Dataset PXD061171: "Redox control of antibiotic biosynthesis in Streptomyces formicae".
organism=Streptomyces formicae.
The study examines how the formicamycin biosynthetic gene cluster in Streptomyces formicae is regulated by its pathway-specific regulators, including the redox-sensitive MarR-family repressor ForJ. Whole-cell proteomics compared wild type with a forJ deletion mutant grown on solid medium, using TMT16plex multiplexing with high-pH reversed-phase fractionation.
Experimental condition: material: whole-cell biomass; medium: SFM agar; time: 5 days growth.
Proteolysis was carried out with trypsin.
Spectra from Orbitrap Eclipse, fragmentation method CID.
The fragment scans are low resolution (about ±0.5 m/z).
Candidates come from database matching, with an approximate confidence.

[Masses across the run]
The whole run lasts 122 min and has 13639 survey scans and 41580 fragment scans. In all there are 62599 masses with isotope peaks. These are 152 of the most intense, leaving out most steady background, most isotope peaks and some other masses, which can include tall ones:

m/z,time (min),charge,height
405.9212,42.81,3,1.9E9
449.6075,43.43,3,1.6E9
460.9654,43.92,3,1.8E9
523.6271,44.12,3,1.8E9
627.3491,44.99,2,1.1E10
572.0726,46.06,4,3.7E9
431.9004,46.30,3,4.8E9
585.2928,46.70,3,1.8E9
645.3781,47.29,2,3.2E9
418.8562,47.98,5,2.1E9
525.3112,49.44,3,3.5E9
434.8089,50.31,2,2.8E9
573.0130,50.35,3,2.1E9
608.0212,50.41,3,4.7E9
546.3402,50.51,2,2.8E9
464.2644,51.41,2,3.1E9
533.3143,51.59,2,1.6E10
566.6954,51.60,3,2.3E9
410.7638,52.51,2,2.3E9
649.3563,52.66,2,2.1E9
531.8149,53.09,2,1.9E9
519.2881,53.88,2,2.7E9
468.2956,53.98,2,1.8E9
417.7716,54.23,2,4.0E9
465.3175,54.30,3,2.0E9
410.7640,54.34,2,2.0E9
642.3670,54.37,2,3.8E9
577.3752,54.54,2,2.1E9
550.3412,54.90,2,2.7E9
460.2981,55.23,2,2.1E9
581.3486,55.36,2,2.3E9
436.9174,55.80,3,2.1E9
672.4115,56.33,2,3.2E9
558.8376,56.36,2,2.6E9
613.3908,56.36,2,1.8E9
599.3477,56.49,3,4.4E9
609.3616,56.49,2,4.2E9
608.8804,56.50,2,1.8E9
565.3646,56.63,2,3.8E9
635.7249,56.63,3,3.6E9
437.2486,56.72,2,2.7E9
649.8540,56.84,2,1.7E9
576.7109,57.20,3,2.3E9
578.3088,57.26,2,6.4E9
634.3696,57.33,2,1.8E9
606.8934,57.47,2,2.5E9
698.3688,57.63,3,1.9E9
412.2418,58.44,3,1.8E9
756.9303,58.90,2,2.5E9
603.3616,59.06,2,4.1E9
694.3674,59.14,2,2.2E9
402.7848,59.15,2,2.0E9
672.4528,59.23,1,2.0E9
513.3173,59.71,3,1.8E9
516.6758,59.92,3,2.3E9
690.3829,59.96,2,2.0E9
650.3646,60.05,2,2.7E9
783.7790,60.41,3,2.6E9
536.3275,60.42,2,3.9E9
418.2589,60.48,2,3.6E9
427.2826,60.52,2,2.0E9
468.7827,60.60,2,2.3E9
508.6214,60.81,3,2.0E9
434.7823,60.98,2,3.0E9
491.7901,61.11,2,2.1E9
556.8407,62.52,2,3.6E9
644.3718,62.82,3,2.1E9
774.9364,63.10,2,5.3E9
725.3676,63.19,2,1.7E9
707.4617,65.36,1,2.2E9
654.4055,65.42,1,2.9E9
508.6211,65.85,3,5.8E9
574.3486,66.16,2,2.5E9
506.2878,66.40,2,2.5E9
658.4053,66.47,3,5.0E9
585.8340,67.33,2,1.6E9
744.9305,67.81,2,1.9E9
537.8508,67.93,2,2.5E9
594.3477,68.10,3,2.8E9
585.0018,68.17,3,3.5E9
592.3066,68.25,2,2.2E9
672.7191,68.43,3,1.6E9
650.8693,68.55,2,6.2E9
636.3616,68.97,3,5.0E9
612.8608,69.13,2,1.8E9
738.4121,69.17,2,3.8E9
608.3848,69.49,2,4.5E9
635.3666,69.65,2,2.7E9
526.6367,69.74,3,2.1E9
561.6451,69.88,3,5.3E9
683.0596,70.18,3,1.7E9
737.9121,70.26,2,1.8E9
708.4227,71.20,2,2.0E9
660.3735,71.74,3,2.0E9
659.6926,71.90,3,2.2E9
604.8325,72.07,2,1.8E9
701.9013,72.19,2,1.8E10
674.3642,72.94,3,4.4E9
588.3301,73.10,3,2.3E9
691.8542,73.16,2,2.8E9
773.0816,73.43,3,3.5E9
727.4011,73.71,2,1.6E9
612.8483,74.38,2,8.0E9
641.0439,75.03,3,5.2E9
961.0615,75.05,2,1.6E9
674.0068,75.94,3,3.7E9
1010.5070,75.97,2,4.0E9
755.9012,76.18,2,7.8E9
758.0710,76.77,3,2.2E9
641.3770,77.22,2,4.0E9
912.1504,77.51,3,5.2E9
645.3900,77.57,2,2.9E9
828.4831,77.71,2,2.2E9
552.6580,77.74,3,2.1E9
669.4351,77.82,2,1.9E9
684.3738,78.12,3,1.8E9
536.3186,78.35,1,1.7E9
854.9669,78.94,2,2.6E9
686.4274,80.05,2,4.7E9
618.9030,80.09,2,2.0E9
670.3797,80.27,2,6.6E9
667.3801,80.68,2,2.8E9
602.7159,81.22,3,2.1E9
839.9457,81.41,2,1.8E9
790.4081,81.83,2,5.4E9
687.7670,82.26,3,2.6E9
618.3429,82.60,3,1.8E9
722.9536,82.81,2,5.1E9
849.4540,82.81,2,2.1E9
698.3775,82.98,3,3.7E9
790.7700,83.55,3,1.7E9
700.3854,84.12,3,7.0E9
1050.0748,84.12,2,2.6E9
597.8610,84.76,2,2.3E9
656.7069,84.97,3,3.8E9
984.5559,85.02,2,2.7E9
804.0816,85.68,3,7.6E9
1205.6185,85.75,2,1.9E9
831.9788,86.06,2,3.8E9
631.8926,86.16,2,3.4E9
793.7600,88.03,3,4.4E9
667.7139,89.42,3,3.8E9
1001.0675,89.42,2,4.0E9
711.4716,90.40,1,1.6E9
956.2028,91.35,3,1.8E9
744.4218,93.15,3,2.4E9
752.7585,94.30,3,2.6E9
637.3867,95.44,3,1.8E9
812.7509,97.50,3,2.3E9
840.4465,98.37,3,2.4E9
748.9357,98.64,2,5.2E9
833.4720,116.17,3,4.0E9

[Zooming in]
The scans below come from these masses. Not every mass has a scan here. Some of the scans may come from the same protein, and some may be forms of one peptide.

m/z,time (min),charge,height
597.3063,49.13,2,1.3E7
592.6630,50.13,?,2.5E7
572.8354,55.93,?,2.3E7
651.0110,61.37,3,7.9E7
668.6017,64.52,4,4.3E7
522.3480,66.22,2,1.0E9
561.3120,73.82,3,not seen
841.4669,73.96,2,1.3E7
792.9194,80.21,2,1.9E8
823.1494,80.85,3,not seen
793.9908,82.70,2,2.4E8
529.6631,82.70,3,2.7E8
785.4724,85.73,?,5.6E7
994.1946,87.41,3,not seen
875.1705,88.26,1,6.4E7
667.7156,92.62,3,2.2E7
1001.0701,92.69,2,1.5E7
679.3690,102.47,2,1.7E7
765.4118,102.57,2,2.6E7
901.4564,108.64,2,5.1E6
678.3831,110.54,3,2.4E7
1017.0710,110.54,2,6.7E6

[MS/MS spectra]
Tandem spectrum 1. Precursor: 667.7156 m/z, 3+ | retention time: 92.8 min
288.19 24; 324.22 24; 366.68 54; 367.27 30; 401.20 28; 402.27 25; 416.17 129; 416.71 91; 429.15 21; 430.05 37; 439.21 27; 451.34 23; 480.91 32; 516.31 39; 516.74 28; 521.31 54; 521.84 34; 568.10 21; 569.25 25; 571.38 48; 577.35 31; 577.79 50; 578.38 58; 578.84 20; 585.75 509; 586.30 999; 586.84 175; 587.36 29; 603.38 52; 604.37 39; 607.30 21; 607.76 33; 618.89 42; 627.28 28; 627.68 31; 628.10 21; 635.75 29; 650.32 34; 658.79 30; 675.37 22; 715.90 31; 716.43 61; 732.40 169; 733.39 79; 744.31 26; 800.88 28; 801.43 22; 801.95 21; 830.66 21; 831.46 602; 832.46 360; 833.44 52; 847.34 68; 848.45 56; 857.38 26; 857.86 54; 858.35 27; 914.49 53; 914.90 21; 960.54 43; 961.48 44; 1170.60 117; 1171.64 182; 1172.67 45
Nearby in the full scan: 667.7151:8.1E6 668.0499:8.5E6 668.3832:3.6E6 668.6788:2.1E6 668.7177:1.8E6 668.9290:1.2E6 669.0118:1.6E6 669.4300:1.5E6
Marked peaks:
y2	288.19
y5	603.38
y7	847.34
y8	960.54
y8²⁺	480.91
y10	1170.60
y10²⁺	586.30
b4	675.37
b6	831.46
b6²⁺	416.17
b8²⁺	521.31
y6 or b5	732.40
b6 M+1	832.46
Rank 1: (+304.21)-AVAEGVPIIDEPAFLR
Estimated probability: 0.99
Source protein: DNA polymerase III epsilon subunit (KY5_2824, A0A291Q889)

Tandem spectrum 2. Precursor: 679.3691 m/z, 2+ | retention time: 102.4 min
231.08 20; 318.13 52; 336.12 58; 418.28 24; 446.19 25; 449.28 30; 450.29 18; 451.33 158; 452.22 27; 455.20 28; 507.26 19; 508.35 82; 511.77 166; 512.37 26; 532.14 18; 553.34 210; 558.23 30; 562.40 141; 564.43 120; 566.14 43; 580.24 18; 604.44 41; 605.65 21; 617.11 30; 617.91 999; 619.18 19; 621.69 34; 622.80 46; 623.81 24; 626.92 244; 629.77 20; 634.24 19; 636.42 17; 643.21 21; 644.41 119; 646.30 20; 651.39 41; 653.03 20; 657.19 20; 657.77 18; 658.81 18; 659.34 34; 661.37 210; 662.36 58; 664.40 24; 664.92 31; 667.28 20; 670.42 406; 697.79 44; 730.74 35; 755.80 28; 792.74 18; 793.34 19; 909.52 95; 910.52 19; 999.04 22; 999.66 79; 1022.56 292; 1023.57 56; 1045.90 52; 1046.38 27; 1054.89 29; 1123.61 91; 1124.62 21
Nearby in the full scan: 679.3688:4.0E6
Marked peaks:
y3	336.12
y4	449.28
b1	418.28
b2	604.44
b5	909.52
b6	1022.56
b7	1123.61
y3-H2O	318.13
p-H2O²⁺	670.42
b5 M+1	910.52
b6 M+1	1023.57
b7 M+1	1124.62
Rank 1: (+304.21)-LWASFITES
Estimated probability: 0.99
Source protein: ABC transport protein BldKB (KY5_5222c, A0A291QEL2)

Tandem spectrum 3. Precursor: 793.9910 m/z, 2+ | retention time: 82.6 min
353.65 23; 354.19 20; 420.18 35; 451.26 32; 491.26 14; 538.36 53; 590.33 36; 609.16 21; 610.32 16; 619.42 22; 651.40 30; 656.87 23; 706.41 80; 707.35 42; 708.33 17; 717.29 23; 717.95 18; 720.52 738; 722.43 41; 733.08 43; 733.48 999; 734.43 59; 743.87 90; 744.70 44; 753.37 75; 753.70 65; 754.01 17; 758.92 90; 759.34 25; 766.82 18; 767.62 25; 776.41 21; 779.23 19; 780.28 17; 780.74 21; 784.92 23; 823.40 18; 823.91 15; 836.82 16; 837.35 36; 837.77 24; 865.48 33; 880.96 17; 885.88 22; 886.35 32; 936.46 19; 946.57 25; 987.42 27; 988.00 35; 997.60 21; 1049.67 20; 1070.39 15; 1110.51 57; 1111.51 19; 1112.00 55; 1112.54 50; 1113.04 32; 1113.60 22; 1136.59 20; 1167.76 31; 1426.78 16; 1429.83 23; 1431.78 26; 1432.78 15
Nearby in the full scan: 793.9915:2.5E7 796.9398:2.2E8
Marked peaks:
y1	451.26
y2	538.36
y5	865.48
b4	722.43
b5	823.40
b7	1049.67
p-H2O²⁺	784.92
Rank 1: (+304.21)-QFAATLLSK(+304.21)
Estimated probability: 0.70
Source protein: ABC transport protein BldKB (KY5_5222c, A0A291QEL2), if the peptide is right

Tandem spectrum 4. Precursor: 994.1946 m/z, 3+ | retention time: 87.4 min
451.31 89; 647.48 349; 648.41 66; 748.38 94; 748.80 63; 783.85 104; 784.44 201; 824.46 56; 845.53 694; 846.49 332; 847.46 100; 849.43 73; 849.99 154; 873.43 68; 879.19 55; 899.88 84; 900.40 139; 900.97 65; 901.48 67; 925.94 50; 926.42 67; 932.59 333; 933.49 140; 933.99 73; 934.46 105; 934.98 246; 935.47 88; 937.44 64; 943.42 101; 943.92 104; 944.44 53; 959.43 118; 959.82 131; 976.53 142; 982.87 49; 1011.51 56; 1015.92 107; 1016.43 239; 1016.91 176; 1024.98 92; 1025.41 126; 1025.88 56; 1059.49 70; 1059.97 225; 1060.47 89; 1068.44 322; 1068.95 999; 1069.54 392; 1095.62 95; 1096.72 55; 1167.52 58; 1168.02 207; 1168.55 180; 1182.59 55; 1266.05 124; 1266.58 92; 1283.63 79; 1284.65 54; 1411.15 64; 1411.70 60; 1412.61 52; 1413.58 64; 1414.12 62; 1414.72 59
Marked peaks:
y1	451.31
y3	647.48
y5	845.53
y6	932.59
y7	1095.62
y8	1182.59
y9	1283.63
b5	873.43
b11²⁺	783.85
b12²⁺	849.43
b13²⁺	900.40
b14²⁺	943.92
b15²⁺	1025.41
b16²⁺	1068.95
b18²⁺	1168.02
b15-H2O²⁺	1015.92
b16-H2O²⁺	1059.49
y4 or b10²⁺	748.38
y3 M+1	648.41
y5 M+1	846.49
y6 M+1	933.49
y7 M+1	1096.72
y9 M+1	1284.65
Rank 1: (+304.21)-EARPDFNFTLAMTSYSPTPVK(+304.21)
Estimated probability: 0.99
Source protein: ABC transport protein BldKB (KY5_5222c, A0A291QEL2)

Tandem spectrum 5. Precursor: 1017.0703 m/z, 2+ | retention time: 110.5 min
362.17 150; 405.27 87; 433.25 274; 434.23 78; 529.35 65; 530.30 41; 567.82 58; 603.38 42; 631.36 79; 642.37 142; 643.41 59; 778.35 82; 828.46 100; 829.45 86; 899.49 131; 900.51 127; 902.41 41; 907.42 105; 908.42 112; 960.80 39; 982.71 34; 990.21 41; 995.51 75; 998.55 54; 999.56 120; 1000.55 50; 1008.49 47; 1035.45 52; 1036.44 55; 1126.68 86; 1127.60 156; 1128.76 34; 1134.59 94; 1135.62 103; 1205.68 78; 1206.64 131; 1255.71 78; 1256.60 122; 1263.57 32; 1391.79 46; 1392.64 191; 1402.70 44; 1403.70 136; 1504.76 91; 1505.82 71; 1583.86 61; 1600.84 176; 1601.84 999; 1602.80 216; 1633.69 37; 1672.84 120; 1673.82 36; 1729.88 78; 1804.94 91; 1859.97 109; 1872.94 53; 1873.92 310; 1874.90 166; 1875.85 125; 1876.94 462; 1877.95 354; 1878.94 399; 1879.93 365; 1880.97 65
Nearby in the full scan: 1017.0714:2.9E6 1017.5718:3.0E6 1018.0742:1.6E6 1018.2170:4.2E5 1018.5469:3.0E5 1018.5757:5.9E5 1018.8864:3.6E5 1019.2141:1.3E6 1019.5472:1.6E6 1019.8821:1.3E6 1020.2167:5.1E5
Marked peaks:
y5	529.35
y6	642.37
y8	828.46
y9	899.49
y10	998.55
y11	1126.68
y12	1255.71
y13	1402.70
y15	1600.84
b1	362.17
b2	433.25
b3	530.30
b4	631.36
b5	778.35
b6	907.42
b7	1035.45
b8	1134.59
b9	1205.68
b11	1391.79
b12	1504.76
y15-NH3	1583.86
a2	405.27
a4	603.38
b2 M+1	434.23
y6 M+1	643.41
b12 M+1	1505.82
Rank 1: (+304.21)-GAPTFEQVAGEIGALLR
Estimated probability: 0.99
Source protein: DNA polymerase III epsilon subunit (KY5_2824, A0A291Q889)

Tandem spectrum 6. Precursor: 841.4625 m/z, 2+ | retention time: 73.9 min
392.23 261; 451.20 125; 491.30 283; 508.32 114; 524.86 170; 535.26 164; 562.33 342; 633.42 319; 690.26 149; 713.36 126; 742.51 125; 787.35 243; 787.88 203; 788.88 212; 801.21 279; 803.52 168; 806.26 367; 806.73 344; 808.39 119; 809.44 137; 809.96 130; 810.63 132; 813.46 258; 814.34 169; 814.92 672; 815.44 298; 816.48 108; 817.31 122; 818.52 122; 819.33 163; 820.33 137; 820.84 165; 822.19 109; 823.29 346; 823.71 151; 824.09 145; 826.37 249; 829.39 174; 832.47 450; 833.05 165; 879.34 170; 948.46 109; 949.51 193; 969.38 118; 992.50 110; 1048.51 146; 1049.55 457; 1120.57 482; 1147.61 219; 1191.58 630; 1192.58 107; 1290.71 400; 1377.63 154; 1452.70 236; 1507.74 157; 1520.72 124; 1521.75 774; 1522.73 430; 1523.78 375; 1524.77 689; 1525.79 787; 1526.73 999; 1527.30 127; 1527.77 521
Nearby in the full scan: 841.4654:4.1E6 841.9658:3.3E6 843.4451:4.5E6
Marked peaks:
y5	535.26
y8	879.34
y9	992.50
y10	1049.55
y11	1120.57
y12	1191.58
y13	1290.71
b1	392.23
b2	491.30
b3	562.33
b4	633.42
b5	690.26
b6	803.52
b8	1048.51
b9	1147.61
b13	1507.74
p-H2O²⁺	832.47
y12 M+1	1192.58
Rank 1: (+304.21)-SVAAGLNMVSSVSR
Estimated probability: 0.99
Source protein: DNA polymerase III epsilon subunit (KY5_2824, A0A291Q889)

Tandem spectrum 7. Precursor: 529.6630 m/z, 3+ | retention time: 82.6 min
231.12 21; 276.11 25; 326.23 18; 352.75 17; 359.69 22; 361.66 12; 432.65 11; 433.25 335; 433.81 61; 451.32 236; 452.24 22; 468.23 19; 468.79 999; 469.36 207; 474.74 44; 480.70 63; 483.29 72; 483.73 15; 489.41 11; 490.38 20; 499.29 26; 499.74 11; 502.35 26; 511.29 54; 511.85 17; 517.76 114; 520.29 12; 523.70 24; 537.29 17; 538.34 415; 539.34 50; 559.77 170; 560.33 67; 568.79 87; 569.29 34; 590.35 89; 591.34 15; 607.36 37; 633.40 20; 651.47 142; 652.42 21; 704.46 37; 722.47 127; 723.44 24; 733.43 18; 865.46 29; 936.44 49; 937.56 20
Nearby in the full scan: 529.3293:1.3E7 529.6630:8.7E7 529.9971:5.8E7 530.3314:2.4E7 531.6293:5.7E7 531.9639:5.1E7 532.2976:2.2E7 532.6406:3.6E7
Marked peaks:
y1	451.32
y2	538.34
y3	651.47
y5	865.46
b4	722.47
b4-H2O	704.46
b8-H2O²⁺	559.77
b1 or y5²⁺	433.25
y6²⁺ or b6²⁺	468.79
b8²⁺ or y8-H2O²⁺	568.79
p-H2O³⁺	523.70
y1 M+1	452.24
y2 M+1	539.34
y3 M+1	652.42
b4 M+1	723.44
Rank 1: (+304.21)-QFAATLLSK(+304.21)
Estimated probability: 0.99
Source protein: ABC transport protein BldKB (KY5_5222c, A0A291QEL2)

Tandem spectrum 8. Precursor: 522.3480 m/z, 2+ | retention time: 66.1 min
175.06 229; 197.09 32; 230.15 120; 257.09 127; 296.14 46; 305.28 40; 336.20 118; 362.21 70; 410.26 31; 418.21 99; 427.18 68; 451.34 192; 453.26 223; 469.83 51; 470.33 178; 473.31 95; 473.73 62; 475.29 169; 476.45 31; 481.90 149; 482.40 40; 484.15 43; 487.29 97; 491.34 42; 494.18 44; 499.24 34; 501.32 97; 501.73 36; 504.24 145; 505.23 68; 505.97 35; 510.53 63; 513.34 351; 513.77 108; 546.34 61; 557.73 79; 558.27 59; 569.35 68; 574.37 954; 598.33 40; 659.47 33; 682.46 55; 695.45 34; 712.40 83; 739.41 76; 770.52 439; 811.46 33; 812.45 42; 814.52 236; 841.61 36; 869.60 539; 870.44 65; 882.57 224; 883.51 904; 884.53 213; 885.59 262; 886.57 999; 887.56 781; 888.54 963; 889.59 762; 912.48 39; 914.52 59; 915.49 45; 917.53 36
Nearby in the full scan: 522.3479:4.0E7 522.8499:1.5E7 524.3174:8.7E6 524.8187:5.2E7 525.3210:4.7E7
Marked peaks:
y1	175.06
y4	470.33
y5	569.35
y6	682.46
b1	362.21
b2	475.29
b3	574.37
b5	770.52
b6	869.60
y2-NH3	257.09
y4-NH3	453.26
a3	546.34
a6	841.61
p-H2O²⁺	513.34
b2 M+1	476.45
b6 M+1	870.44
Rank 1: (+304.21)-GLVPVVR
Estimated probability: 0.98
Source protein: dITP/XTP pyrophosphatase (KY5_3039c, A0A291Q987)

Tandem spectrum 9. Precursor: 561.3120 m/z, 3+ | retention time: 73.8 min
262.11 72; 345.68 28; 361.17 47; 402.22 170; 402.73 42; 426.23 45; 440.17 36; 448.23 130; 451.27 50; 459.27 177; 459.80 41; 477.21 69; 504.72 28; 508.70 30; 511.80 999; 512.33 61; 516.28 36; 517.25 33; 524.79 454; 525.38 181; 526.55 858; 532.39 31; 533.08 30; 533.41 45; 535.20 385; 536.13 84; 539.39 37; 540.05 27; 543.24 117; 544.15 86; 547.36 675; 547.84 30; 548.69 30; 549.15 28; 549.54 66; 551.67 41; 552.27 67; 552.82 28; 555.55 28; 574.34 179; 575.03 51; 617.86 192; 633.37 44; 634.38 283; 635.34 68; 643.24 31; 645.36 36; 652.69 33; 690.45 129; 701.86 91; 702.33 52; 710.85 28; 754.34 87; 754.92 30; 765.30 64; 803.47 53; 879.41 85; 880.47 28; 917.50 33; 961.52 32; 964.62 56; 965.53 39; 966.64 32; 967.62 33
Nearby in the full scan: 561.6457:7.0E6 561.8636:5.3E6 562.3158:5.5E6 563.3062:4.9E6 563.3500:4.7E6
Same neutral mass as scan 6, at another charge and at about the same time. Recurring here: scan 6's b4, b5, b6, y5 and y8.
Marked peaks:
y2	262.11
y3	361.17
y4	448.23
y5	535.20
y6	634.38
y7	765.30
y8	879.41
y8²⁺	440.17
y10²⁺	525.38
b4	633.37
b5	690.45
b6	803.47
b6²⁺	402.22
b7	917.50
b7²⁺	459.27
b8²⁺	524.79
b9²⁺	574.34
b10²⁺	617.86
b13²⁺	754.34
b12-H2O²⁺	701.86
y5 M+1	536.13
y6 M+1	635.34
y8 M+1	880.47
Rank 1: (+304.21)-SVAAGLNMVSSVSR
Estimated probability: 0.99
Source protein: DNA polymerase III epsilon subunit (KY5_2824, A0A291Q889)

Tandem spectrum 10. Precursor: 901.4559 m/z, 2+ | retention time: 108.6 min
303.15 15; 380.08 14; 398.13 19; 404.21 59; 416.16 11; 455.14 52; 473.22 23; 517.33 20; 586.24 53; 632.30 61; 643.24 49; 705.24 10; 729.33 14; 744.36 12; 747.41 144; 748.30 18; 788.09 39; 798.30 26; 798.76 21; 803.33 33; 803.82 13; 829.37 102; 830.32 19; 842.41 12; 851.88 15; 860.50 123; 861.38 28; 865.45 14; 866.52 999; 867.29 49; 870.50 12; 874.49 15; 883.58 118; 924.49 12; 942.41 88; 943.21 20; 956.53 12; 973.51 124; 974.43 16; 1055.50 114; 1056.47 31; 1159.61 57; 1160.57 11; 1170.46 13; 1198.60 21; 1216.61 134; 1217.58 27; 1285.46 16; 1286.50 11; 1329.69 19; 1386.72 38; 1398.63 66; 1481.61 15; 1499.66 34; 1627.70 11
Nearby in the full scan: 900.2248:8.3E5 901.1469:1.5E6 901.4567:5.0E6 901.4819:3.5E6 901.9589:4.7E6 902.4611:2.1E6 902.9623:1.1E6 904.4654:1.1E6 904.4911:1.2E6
Marked peaks:
y2	303.15
y3	404.21
y4	517.33
y5	632.30
y6	747.41
y7	860.50
y8	973.51
y9	1159.61
y10	1216.61
y12	1386.72
y14²⁺	788.09
b4	416.16
b5	473.22
b6	586.24
b7	643.24
b8	829.37
b9	942.41
b10	1055.50
b13	1398.63
b14	1499.66
y10-H2O	1198.60
b4-H2O	398.13
b5-H2O	455.14
y6 M+1	748.30
b8 M+1	830.32
y7 M+1	861.38
b9 M+1	943.21
y8 M+1	974.43
b10 M+1	1056.47
y9 M+1	1160.57
y10 M+1	1217.58
Rank 1: (+42.01)-GQSTGLGWLLDDLTQR
Estimated probability: 0.99
Source protein: Roadblock/LAMTOR2 domain-containing protein (KY5_0534c, A0A291Q1T4)

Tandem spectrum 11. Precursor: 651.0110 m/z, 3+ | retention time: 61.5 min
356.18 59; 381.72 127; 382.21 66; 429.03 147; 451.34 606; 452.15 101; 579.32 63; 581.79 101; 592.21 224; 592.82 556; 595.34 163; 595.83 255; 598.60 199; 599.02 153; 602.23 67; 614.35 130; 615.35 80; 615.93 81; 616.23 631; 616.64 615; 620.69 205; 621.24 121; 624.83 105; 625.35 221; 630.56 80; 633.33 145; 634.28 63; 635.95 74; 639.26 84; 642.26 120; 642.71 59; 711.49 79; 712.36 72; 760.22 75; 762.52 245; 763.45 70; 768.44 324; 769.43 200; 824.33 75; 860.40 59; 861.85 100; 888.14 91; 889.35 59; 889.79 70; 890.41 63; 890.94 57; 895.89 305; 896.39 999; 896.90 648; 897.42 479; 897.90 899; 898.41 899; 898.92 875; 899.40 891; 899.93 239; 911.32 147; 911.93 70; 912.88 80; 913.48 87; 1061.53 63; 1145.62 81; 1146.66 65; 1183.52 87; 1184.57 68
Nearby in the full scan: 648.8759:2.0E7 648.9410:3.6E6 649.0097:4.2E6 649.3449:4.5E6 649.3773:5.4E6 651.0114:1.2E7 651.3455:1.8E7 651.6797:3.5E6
Marked peaks:
y1	451.34
y2	614.35
y3	711.49
y3²⁺	356.18
y4	768.44
y7²⁺	595.34
b3	762.52
b3²⁺	381.72
b6	1183.52
b6²⁺	592.21
b7²⁺	620.69
y1 M+1	452.15
b3 M+1	763.45
y4 M+1	769.43
b6 M+1	1184.57
Rank 1: (+304.21)-WRDEYEGPYK(+304.21)
Estimated probability: 0.90
Source protein: ABC transport protein BldKB (KY5_5222c, A0A291QEL2)

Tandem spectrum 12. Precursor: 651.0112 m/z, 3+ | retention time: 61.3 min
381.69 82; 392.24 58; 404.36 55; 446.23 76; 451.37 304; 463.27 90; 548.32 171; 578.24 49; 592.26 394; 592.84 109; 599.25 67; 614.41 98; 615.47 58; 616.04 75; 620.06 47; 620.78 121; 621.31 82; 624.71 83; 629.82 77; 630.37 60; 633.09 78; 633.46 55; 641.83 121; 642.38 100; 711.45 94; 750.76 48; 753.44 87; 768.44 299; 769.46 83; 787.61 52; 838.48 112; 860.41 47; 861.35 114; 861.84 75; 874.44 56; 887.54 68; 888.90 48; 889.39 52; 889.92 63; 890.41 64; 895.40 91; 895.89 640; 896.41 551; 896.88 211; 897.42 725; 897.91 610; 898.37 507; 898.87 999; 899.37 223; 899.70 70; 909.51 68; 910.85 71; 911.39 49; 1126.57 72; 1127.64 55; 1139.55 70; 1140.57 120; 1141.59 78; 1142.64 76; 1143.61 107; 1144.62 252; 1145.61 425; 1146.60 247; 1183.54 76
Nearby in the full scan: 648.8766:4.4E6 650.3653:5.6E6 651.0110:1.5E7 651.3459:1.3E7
Same precursor as scan 11 and at about the same time. The peaks in common include scan 11's b3²⁺, b6, b6²⁺, b7²⁺, y1, y2, y3 and y4.
Marked peaks:
y1	451.37
y2	614.41
y3	711.45
y4	768.44
y5	897.42
b3²⁺	381.69
b4²⁺	446.23
b6	1183.54
b6²⁺	592.26
b7²⁺	620.78
b2-NH3	630.37
b4-NH3	874.44
a1	463.27
y4 M+1	769.46
Rank 1: (+304.21)-WRDEYEGPYK(+304.21)
Estimated probability: 0.99
Source protein: ABC transport protein BldKB (KY5_5222c, A0A291QEL2)

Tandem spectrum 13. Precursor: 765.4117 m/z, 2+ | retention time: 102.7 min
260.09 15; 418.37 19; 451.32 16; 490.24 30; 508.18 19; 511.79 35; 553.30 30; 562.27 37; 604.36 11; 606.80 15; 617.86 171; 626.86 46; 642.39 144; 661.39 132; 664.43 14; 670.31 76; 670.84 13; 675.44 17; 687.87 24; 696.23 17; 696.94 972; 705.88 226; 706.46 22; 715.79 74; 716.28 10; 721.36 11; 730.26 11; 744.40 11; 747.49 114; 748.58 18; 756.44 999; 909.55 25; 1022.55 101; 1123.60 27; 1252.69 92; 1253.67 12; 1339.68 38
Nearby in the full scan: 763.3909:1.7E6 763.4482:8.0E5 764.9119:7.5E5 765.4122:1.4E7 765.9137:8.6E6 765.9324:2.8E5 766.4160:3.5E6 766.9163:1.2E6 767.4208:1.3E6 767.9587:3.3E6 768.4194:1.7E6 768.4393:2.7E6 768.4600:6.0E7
Against scan 2, this peptide measures about 172.09 Da heavier. The peaks in common include scan 2's b2, b5, b6 and b7.
Marked peaks:
b2	604.36
b5	909.55
b6	1022.55
b7	1123.60
b8	1252.69
b9	1339.68
y5-H2O	490.24
b4-H2O	744.40
p-H2O²⁺	756.44
b8 M+1	1253.67
Rank 1: (+304.21)-LWASFITESAT
Estimated probability: 0.99
Source protein: ABC transport protein BldKB (KY5_5222c, A0A291QEL2)

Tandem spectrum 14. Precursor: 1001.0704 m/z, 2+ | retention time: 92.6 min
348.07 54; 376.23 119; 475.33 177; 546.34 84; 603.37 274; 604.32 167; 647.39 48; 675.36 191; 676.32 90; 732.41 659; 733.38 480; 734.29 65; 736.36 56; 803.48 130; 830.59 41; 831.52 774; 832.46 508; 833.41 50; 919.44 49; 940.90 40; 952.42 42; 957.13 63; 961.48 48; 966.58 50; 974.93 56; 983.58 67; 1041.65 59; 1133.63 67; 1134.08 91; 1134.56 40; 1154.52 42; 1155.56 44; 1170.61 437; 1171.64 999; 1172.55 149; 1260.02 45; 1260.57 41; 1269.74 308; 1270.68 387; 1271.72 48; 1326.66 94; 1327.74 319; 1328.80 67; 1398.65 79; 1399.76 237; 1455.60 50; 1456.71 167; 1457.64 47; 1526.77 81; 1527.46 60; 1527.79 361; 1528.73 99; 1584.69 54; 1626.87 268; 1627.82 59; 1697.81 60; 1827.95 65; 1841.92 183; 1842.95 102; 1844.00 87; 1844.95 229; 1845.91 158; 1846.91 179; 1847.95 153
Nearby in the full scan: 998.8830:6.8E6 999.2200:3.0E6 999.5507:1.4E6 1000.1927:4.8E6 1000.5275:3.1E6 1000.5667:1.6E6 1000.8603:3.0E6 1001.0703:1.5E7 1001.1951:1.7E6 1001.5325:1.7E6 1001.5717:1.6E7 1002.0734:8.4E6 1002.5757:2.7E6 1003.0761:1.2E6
Same neutral mass as scan 1, in a different charge state and at about the same time. Recurring here: scan 1's b4, b6, y5 and y10.
Marked peaks:
y5	603.37
y10	1170.61
y11	1269.74
y12	1326.66
y14	1526.77
b1	376.23
b2	475.33
b3	546.34
b4	675.36
b6	831.52
b8	1041.65
b11	1398.65
a4	647.39
a6	803.48
y6 or b5	732.41
b4 M+1	676.32
b6 M+1	832.46
Rank 1: (+304.21)-AVAEGVPIIDEPAFLR
Estimated probability: 0.99
Source protein: DNA polymerase III epsilon subunit (KY5_2824, A0A291Q889)

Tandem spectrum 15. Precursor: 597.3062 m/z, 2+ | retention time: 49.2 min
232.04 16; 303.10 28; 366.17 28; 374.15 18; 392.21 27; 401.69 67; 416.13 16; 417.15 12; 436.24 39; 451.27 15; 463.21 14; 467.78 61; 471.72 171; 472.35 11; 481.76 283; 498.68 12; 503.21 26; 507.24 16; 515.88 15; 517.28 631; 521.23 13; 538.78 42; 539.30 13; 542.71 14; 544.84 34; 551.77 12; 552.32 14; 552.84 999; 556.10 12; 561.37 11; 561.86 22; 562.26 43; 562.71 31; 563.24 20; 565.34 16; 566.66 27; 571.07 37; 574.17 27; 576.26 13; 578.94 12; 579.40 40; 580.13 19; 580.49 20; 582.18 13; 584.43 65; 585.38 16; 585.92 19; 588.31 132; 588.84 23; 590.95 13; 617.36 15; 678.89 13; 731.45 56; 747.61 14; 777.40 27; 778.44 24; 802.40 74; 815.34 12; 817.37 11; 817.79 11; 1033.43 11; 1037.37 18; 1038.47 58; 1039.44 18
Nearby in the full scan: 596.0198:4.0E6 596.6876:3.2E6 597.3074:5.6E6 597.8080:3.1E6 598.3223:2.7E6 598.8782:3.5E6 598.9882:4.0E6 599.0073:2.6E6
Marked peaks:
y4	392.21
b3	584.43
b4	731.45
b5	802.40
b6²⁺	481.76
b7²⁺	517.28
b8²⁺	552.84
p-H2O²⁺	588.31
b3 M+1	585.38
Rank 1: (+304.21)-AAHFAC(+57.02)AAA
Estimated probability: 0.99
Source protein: dITP/XTP pyrophosphatase (KY5_3039c, A0A291Q987)

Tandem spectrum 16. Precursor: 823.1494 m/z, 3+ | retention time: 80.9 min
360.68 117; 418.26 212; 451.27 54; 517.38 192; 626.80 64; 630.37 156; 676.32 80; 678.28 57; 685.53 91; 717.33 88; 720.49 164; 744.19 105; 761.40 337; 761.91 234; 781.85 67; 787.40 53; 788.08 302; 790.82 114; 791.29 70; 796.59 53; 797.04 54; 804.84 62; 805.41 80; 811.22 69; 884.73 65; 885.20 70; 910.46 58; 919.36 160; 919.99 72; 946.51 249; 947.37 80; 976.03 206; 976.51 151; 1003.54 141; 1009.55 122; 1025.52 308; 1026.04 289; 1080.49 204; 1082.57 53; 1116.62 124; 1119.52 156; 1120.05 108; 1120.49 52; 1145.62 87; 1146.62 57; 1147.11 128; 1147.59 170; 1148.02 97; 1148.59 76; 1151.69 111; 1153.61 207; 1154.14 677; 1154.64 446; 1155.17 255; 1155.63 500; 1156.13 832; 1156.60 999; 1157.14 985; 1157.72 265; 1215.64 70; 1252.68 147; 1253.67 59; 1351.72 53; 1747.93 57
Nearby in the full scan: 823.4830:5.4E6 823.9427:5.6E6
Marked peaks:
y3	720.49
y3²⁺	360.68
y6	1009.55
y7	1080.49
y8	1151.69
y9	1252.68
y9²⁺	626.80
y10	1351.72
y10²⁺	676.32
y10³⁺	451.27
y12²⁺	761.40
y15²⁺	919.36
y16²⁺	976.03
y17²⁺	1025.52
b1	418.26
b2	517.38
b3	630.37
b4	717.33
b6	946.51
b7	1003.54
b8	1116.62
b9	1215.64
b15	1747.93
b17²⁺	1147.59
y15-H2O²⁺	910.46
b11-H2O²⁺	685.53
b6 M+1	947.37
y9 M+1	1253.67
Rank 1: (+304.21)-LVLSNDGLVTAASSDLK(+304.21)R
Estimated probability: 0.99
Source protein: Roadblock/LAMTOR2 domain-containing protein (KY5_0534c, A0A291Q1T4)

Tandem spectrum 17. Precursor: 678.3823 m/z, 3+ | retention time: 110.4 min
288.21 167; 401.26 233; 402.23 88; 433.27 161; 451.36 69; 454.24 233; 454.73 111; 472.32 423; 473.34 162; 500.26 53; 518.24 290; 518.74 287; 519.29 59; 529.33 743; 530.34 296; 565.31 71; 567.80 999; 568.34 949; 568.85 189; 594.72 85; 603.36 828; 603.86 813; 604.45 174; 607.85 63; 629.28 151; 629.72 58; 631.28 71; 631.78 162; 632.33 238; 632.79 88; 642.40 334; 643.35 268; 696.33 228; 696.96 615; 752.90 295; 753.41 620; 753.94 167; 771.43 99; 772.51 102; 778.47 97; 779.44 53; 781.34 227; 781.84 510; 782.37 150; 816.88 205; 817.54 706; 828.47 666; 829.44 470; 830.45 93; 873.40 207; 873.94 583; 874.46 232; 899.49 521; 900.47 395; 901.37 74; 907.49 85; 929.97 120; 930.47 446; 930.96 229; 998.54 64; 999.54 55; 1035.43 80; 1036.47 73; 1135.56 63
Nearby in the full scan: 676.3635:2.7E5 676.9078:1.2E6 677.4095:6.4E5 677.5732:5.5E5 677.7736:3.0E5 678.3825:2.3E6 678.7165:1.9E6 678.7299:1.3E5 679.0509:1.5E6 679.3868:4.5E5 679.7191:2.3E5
The same neutral mass as scan 5, at another charge and at about the same time. Shared peaks include that scan's b5, b6, b7, y5, y6, y8, y9 and y10.
Marked peaks:
y2	288.21
y3	401.26
y4	472.32
y5	529.33
y6	642.40
y7	771.43
y8	828.47
y9	899.49
y10	998.54
y10²⁺	500.26
b2	433.27
b4	631.28
b5	778.47
b6	907.49
b7	1035.43
b8²⁺	567.80
b9²⁺	603.36
b10²⁺	632.33
b11²⁺	696.33
b13²⁺	781.84
b14²⁺	816.88
b15²⁺	873.94
b16²⁺	930.47
b13-H2O²⁺	772.51
y4-H2O or b6²⁺	454.24
b12²⁺ or y14²⁺	752.90
y3 M+1	402.23
y4 M+1	473.34
b5 M+1	779.44
Rank 1: (+304.21)-GAPTFEQVAGEIGALLR
Estimated probability: 0.99
Source protein: DNA polymerase III epsilon subunit (KY5_2824, A0A291Q889)

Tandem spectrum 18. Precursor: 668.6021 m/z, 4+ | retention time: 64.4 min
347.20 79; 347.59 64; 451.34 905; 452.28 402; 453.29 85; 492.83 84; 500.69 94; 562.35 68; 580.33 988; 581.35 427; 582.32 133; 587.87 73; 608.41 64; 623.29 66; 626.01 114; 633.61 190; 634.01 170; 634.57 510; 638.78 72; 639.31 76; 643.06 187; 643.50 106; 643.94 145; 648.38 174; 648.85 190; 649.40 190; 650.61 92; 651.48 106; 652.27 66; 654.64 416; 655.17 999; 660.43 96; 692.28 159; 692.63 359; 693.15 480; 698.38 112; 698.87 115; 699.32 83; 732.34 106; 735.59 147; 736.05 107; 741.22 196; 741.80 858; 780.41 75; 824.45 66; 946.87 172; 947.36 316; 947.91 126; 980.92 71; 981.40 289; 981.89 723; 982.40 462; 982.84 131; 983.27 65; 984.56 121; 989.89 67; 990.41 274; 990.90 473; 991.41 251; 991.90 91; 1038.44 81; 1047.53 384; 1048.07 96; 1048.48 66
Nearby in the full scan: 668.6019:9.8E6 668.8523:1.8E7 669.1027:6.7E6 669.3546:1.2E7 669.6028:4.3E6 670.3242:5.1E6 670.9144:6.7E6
Marked peaks: no ion series assigned
Rank 1: unassigned

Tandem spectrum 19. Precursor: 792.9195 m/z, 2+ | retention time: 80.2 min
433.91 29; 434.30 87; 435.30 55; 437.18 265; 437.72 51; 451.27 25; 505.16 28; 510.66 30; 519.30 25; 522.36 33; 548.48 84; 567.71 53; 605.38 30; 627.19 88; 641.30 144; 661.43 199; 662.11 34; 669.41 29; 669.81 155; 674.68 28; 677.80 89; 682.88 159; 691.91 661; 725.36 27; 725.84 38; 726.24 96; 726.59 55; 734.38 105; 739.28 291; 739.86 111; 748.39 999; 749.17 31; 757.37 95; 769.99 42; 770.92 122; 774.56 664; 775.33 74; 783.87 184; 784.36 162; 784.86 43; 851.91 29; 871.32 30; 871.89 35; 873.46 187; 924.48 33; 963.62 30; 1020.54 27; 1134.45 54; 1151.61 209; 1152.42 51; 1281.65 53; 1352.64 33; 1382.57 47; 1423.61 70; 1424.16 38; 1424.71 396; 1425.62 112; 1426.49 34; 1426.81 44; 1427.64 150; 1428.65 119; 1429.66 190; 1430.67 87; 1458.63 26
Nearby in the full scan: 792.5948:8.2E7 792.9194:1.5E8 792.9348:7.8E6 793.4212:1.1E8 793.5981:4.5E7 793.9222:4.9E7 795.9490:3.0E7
Marked peaks:
y4	451.27
y8	924.48
y10	1151.61
b1	434.30
b2	505.16
b3	661.43
b5	873.46
b5²⁺	437.18
b6	1020.54
b8	1281.65
b8²⁺	641.30
b9	1382.57
b9²⁺	691.91
b10²⁺	748.39
p-H2O²⁺	783.87
y10 M+1	1152.42
Rank 1: (+304.21)-EARPDFNFTLA
Estimated probability: 0.99
Source protein: ABC transport protein BldKB (KY5_5222c, A0A291QEL2)

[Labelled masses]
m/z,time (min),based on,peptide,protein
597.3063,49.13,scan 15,(+304.21)-AAHFAC(+57.02)AAA,dITP/XTP pyrophosphatase (A0A291Q987)
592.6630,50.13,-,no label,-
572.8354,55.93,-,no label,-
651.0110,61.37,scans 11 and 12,(+304.21)-WRDEYEGPYK(+304.21),ABC transport protein BldKB (A0A291QEL2)
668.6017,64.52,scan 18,no label,-
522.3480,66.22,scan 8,(+304.21)-GLVPVVR,dITP/XTP pyrophosphatase (A0A291Q987)
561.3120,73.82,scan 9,(+304.21)-SVAAGLNMVSSVSR,DNA polymerase III epsilon subunit (A0A291Q889)
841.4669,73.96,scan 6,(+304.21)-SVAAGLNMVSSVSR,DNA polymerase III epsilon subunit (A0A291Q889)
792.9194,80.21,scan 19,(+304.21)-EARPDFNFTLA,ABC transport protein BldKB (A0A291QEL2)
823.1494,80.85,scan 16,(+304.21)-LVLSNDGLVTAASSDLK(+304.21)R,Roadblock/LAMTOR2 domain-containing protein (A0A291Q1T4)
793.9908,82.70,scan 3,(+304.21)-QFAATLLSK(+304.21) (uncertain),"ABC transport protein BldKB (A0A291QEL2), if the peptide is right"
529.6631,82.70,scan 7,(+304.21)-QFAATLLSK(+304.21),ABC transport protein BldKB (A0A291QEL2)
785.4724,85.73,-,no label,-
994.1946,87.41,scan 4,(+304.21)-EARPDFNFTLAMTSYSPTPVK(+304.21),ABC transport protein BldKB (A0A291QEL2)
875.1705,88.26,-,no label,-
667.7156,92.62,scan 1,(+304.21)-AVAEGVPIIDEPAFLR,DNA polymerase III epsilon subunit (A0A291Q889)
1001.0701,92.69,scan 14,(+304.21)-AVAEGVPIIDEPAFLR,DNA polymerase III epsilon subunit (A0A291Q889)
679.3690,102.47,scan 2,(+304.21)-LWASFITES,ABC transport protein BldKB (A0A291QEL2)
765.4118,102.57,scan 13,(+304.21)-LWASFITESAT,ABC transport protein BldKB (A0A291QEL2)
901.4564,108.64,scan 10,(+42.01)-GQSTGLGWLLDDLTQR,Roadblock/LAMTOR2 domain-containing protein (A0A291Q1T4)
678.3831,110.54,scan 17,(+304.21)-GAPTFEQVAGEIGALLR,DNA polymerase III epsilon subunit (A0A291Q889)
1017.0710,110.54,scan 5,(+304.21)-GAPTFEQVAGEIGALLR,DNA polymerase III epsilon subunit (A0A291Q889)

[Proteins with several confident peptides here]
- Scans 1, 5, 6, 9, 14 and 17: 3 peptides of DNA polymerase III epsilon subunit (KY5_2824, A0A291Q889). These scans cover residues 81-97, 249-262 and 282-297 of its 650 residues.
- Scans 2, 4, 7, 11, 12, 13 and 19: 6 peptides of ABC transport protein BldKB (KY5_5222c, A0A291QEL2). These scans cover residues 164-174, 187-196, 218-238 and 581-589 of its 594 residues. Scan 3 may belong here too.
- Scans 8 and 15: 2 peptides of dITP/XTP pyrophosphatase (KY5_3039c, A0A291Q987). These scans cover residues 118-126 and 190-196 of its 200 residues.
- Scans 10 and 16: 2 peptides of Roadblock/LAMTOR2 domain-containing protein (KY5_0534c, A0A291Q1T4). These scans cover residues 2-17 and 25-42 of its 137 residues.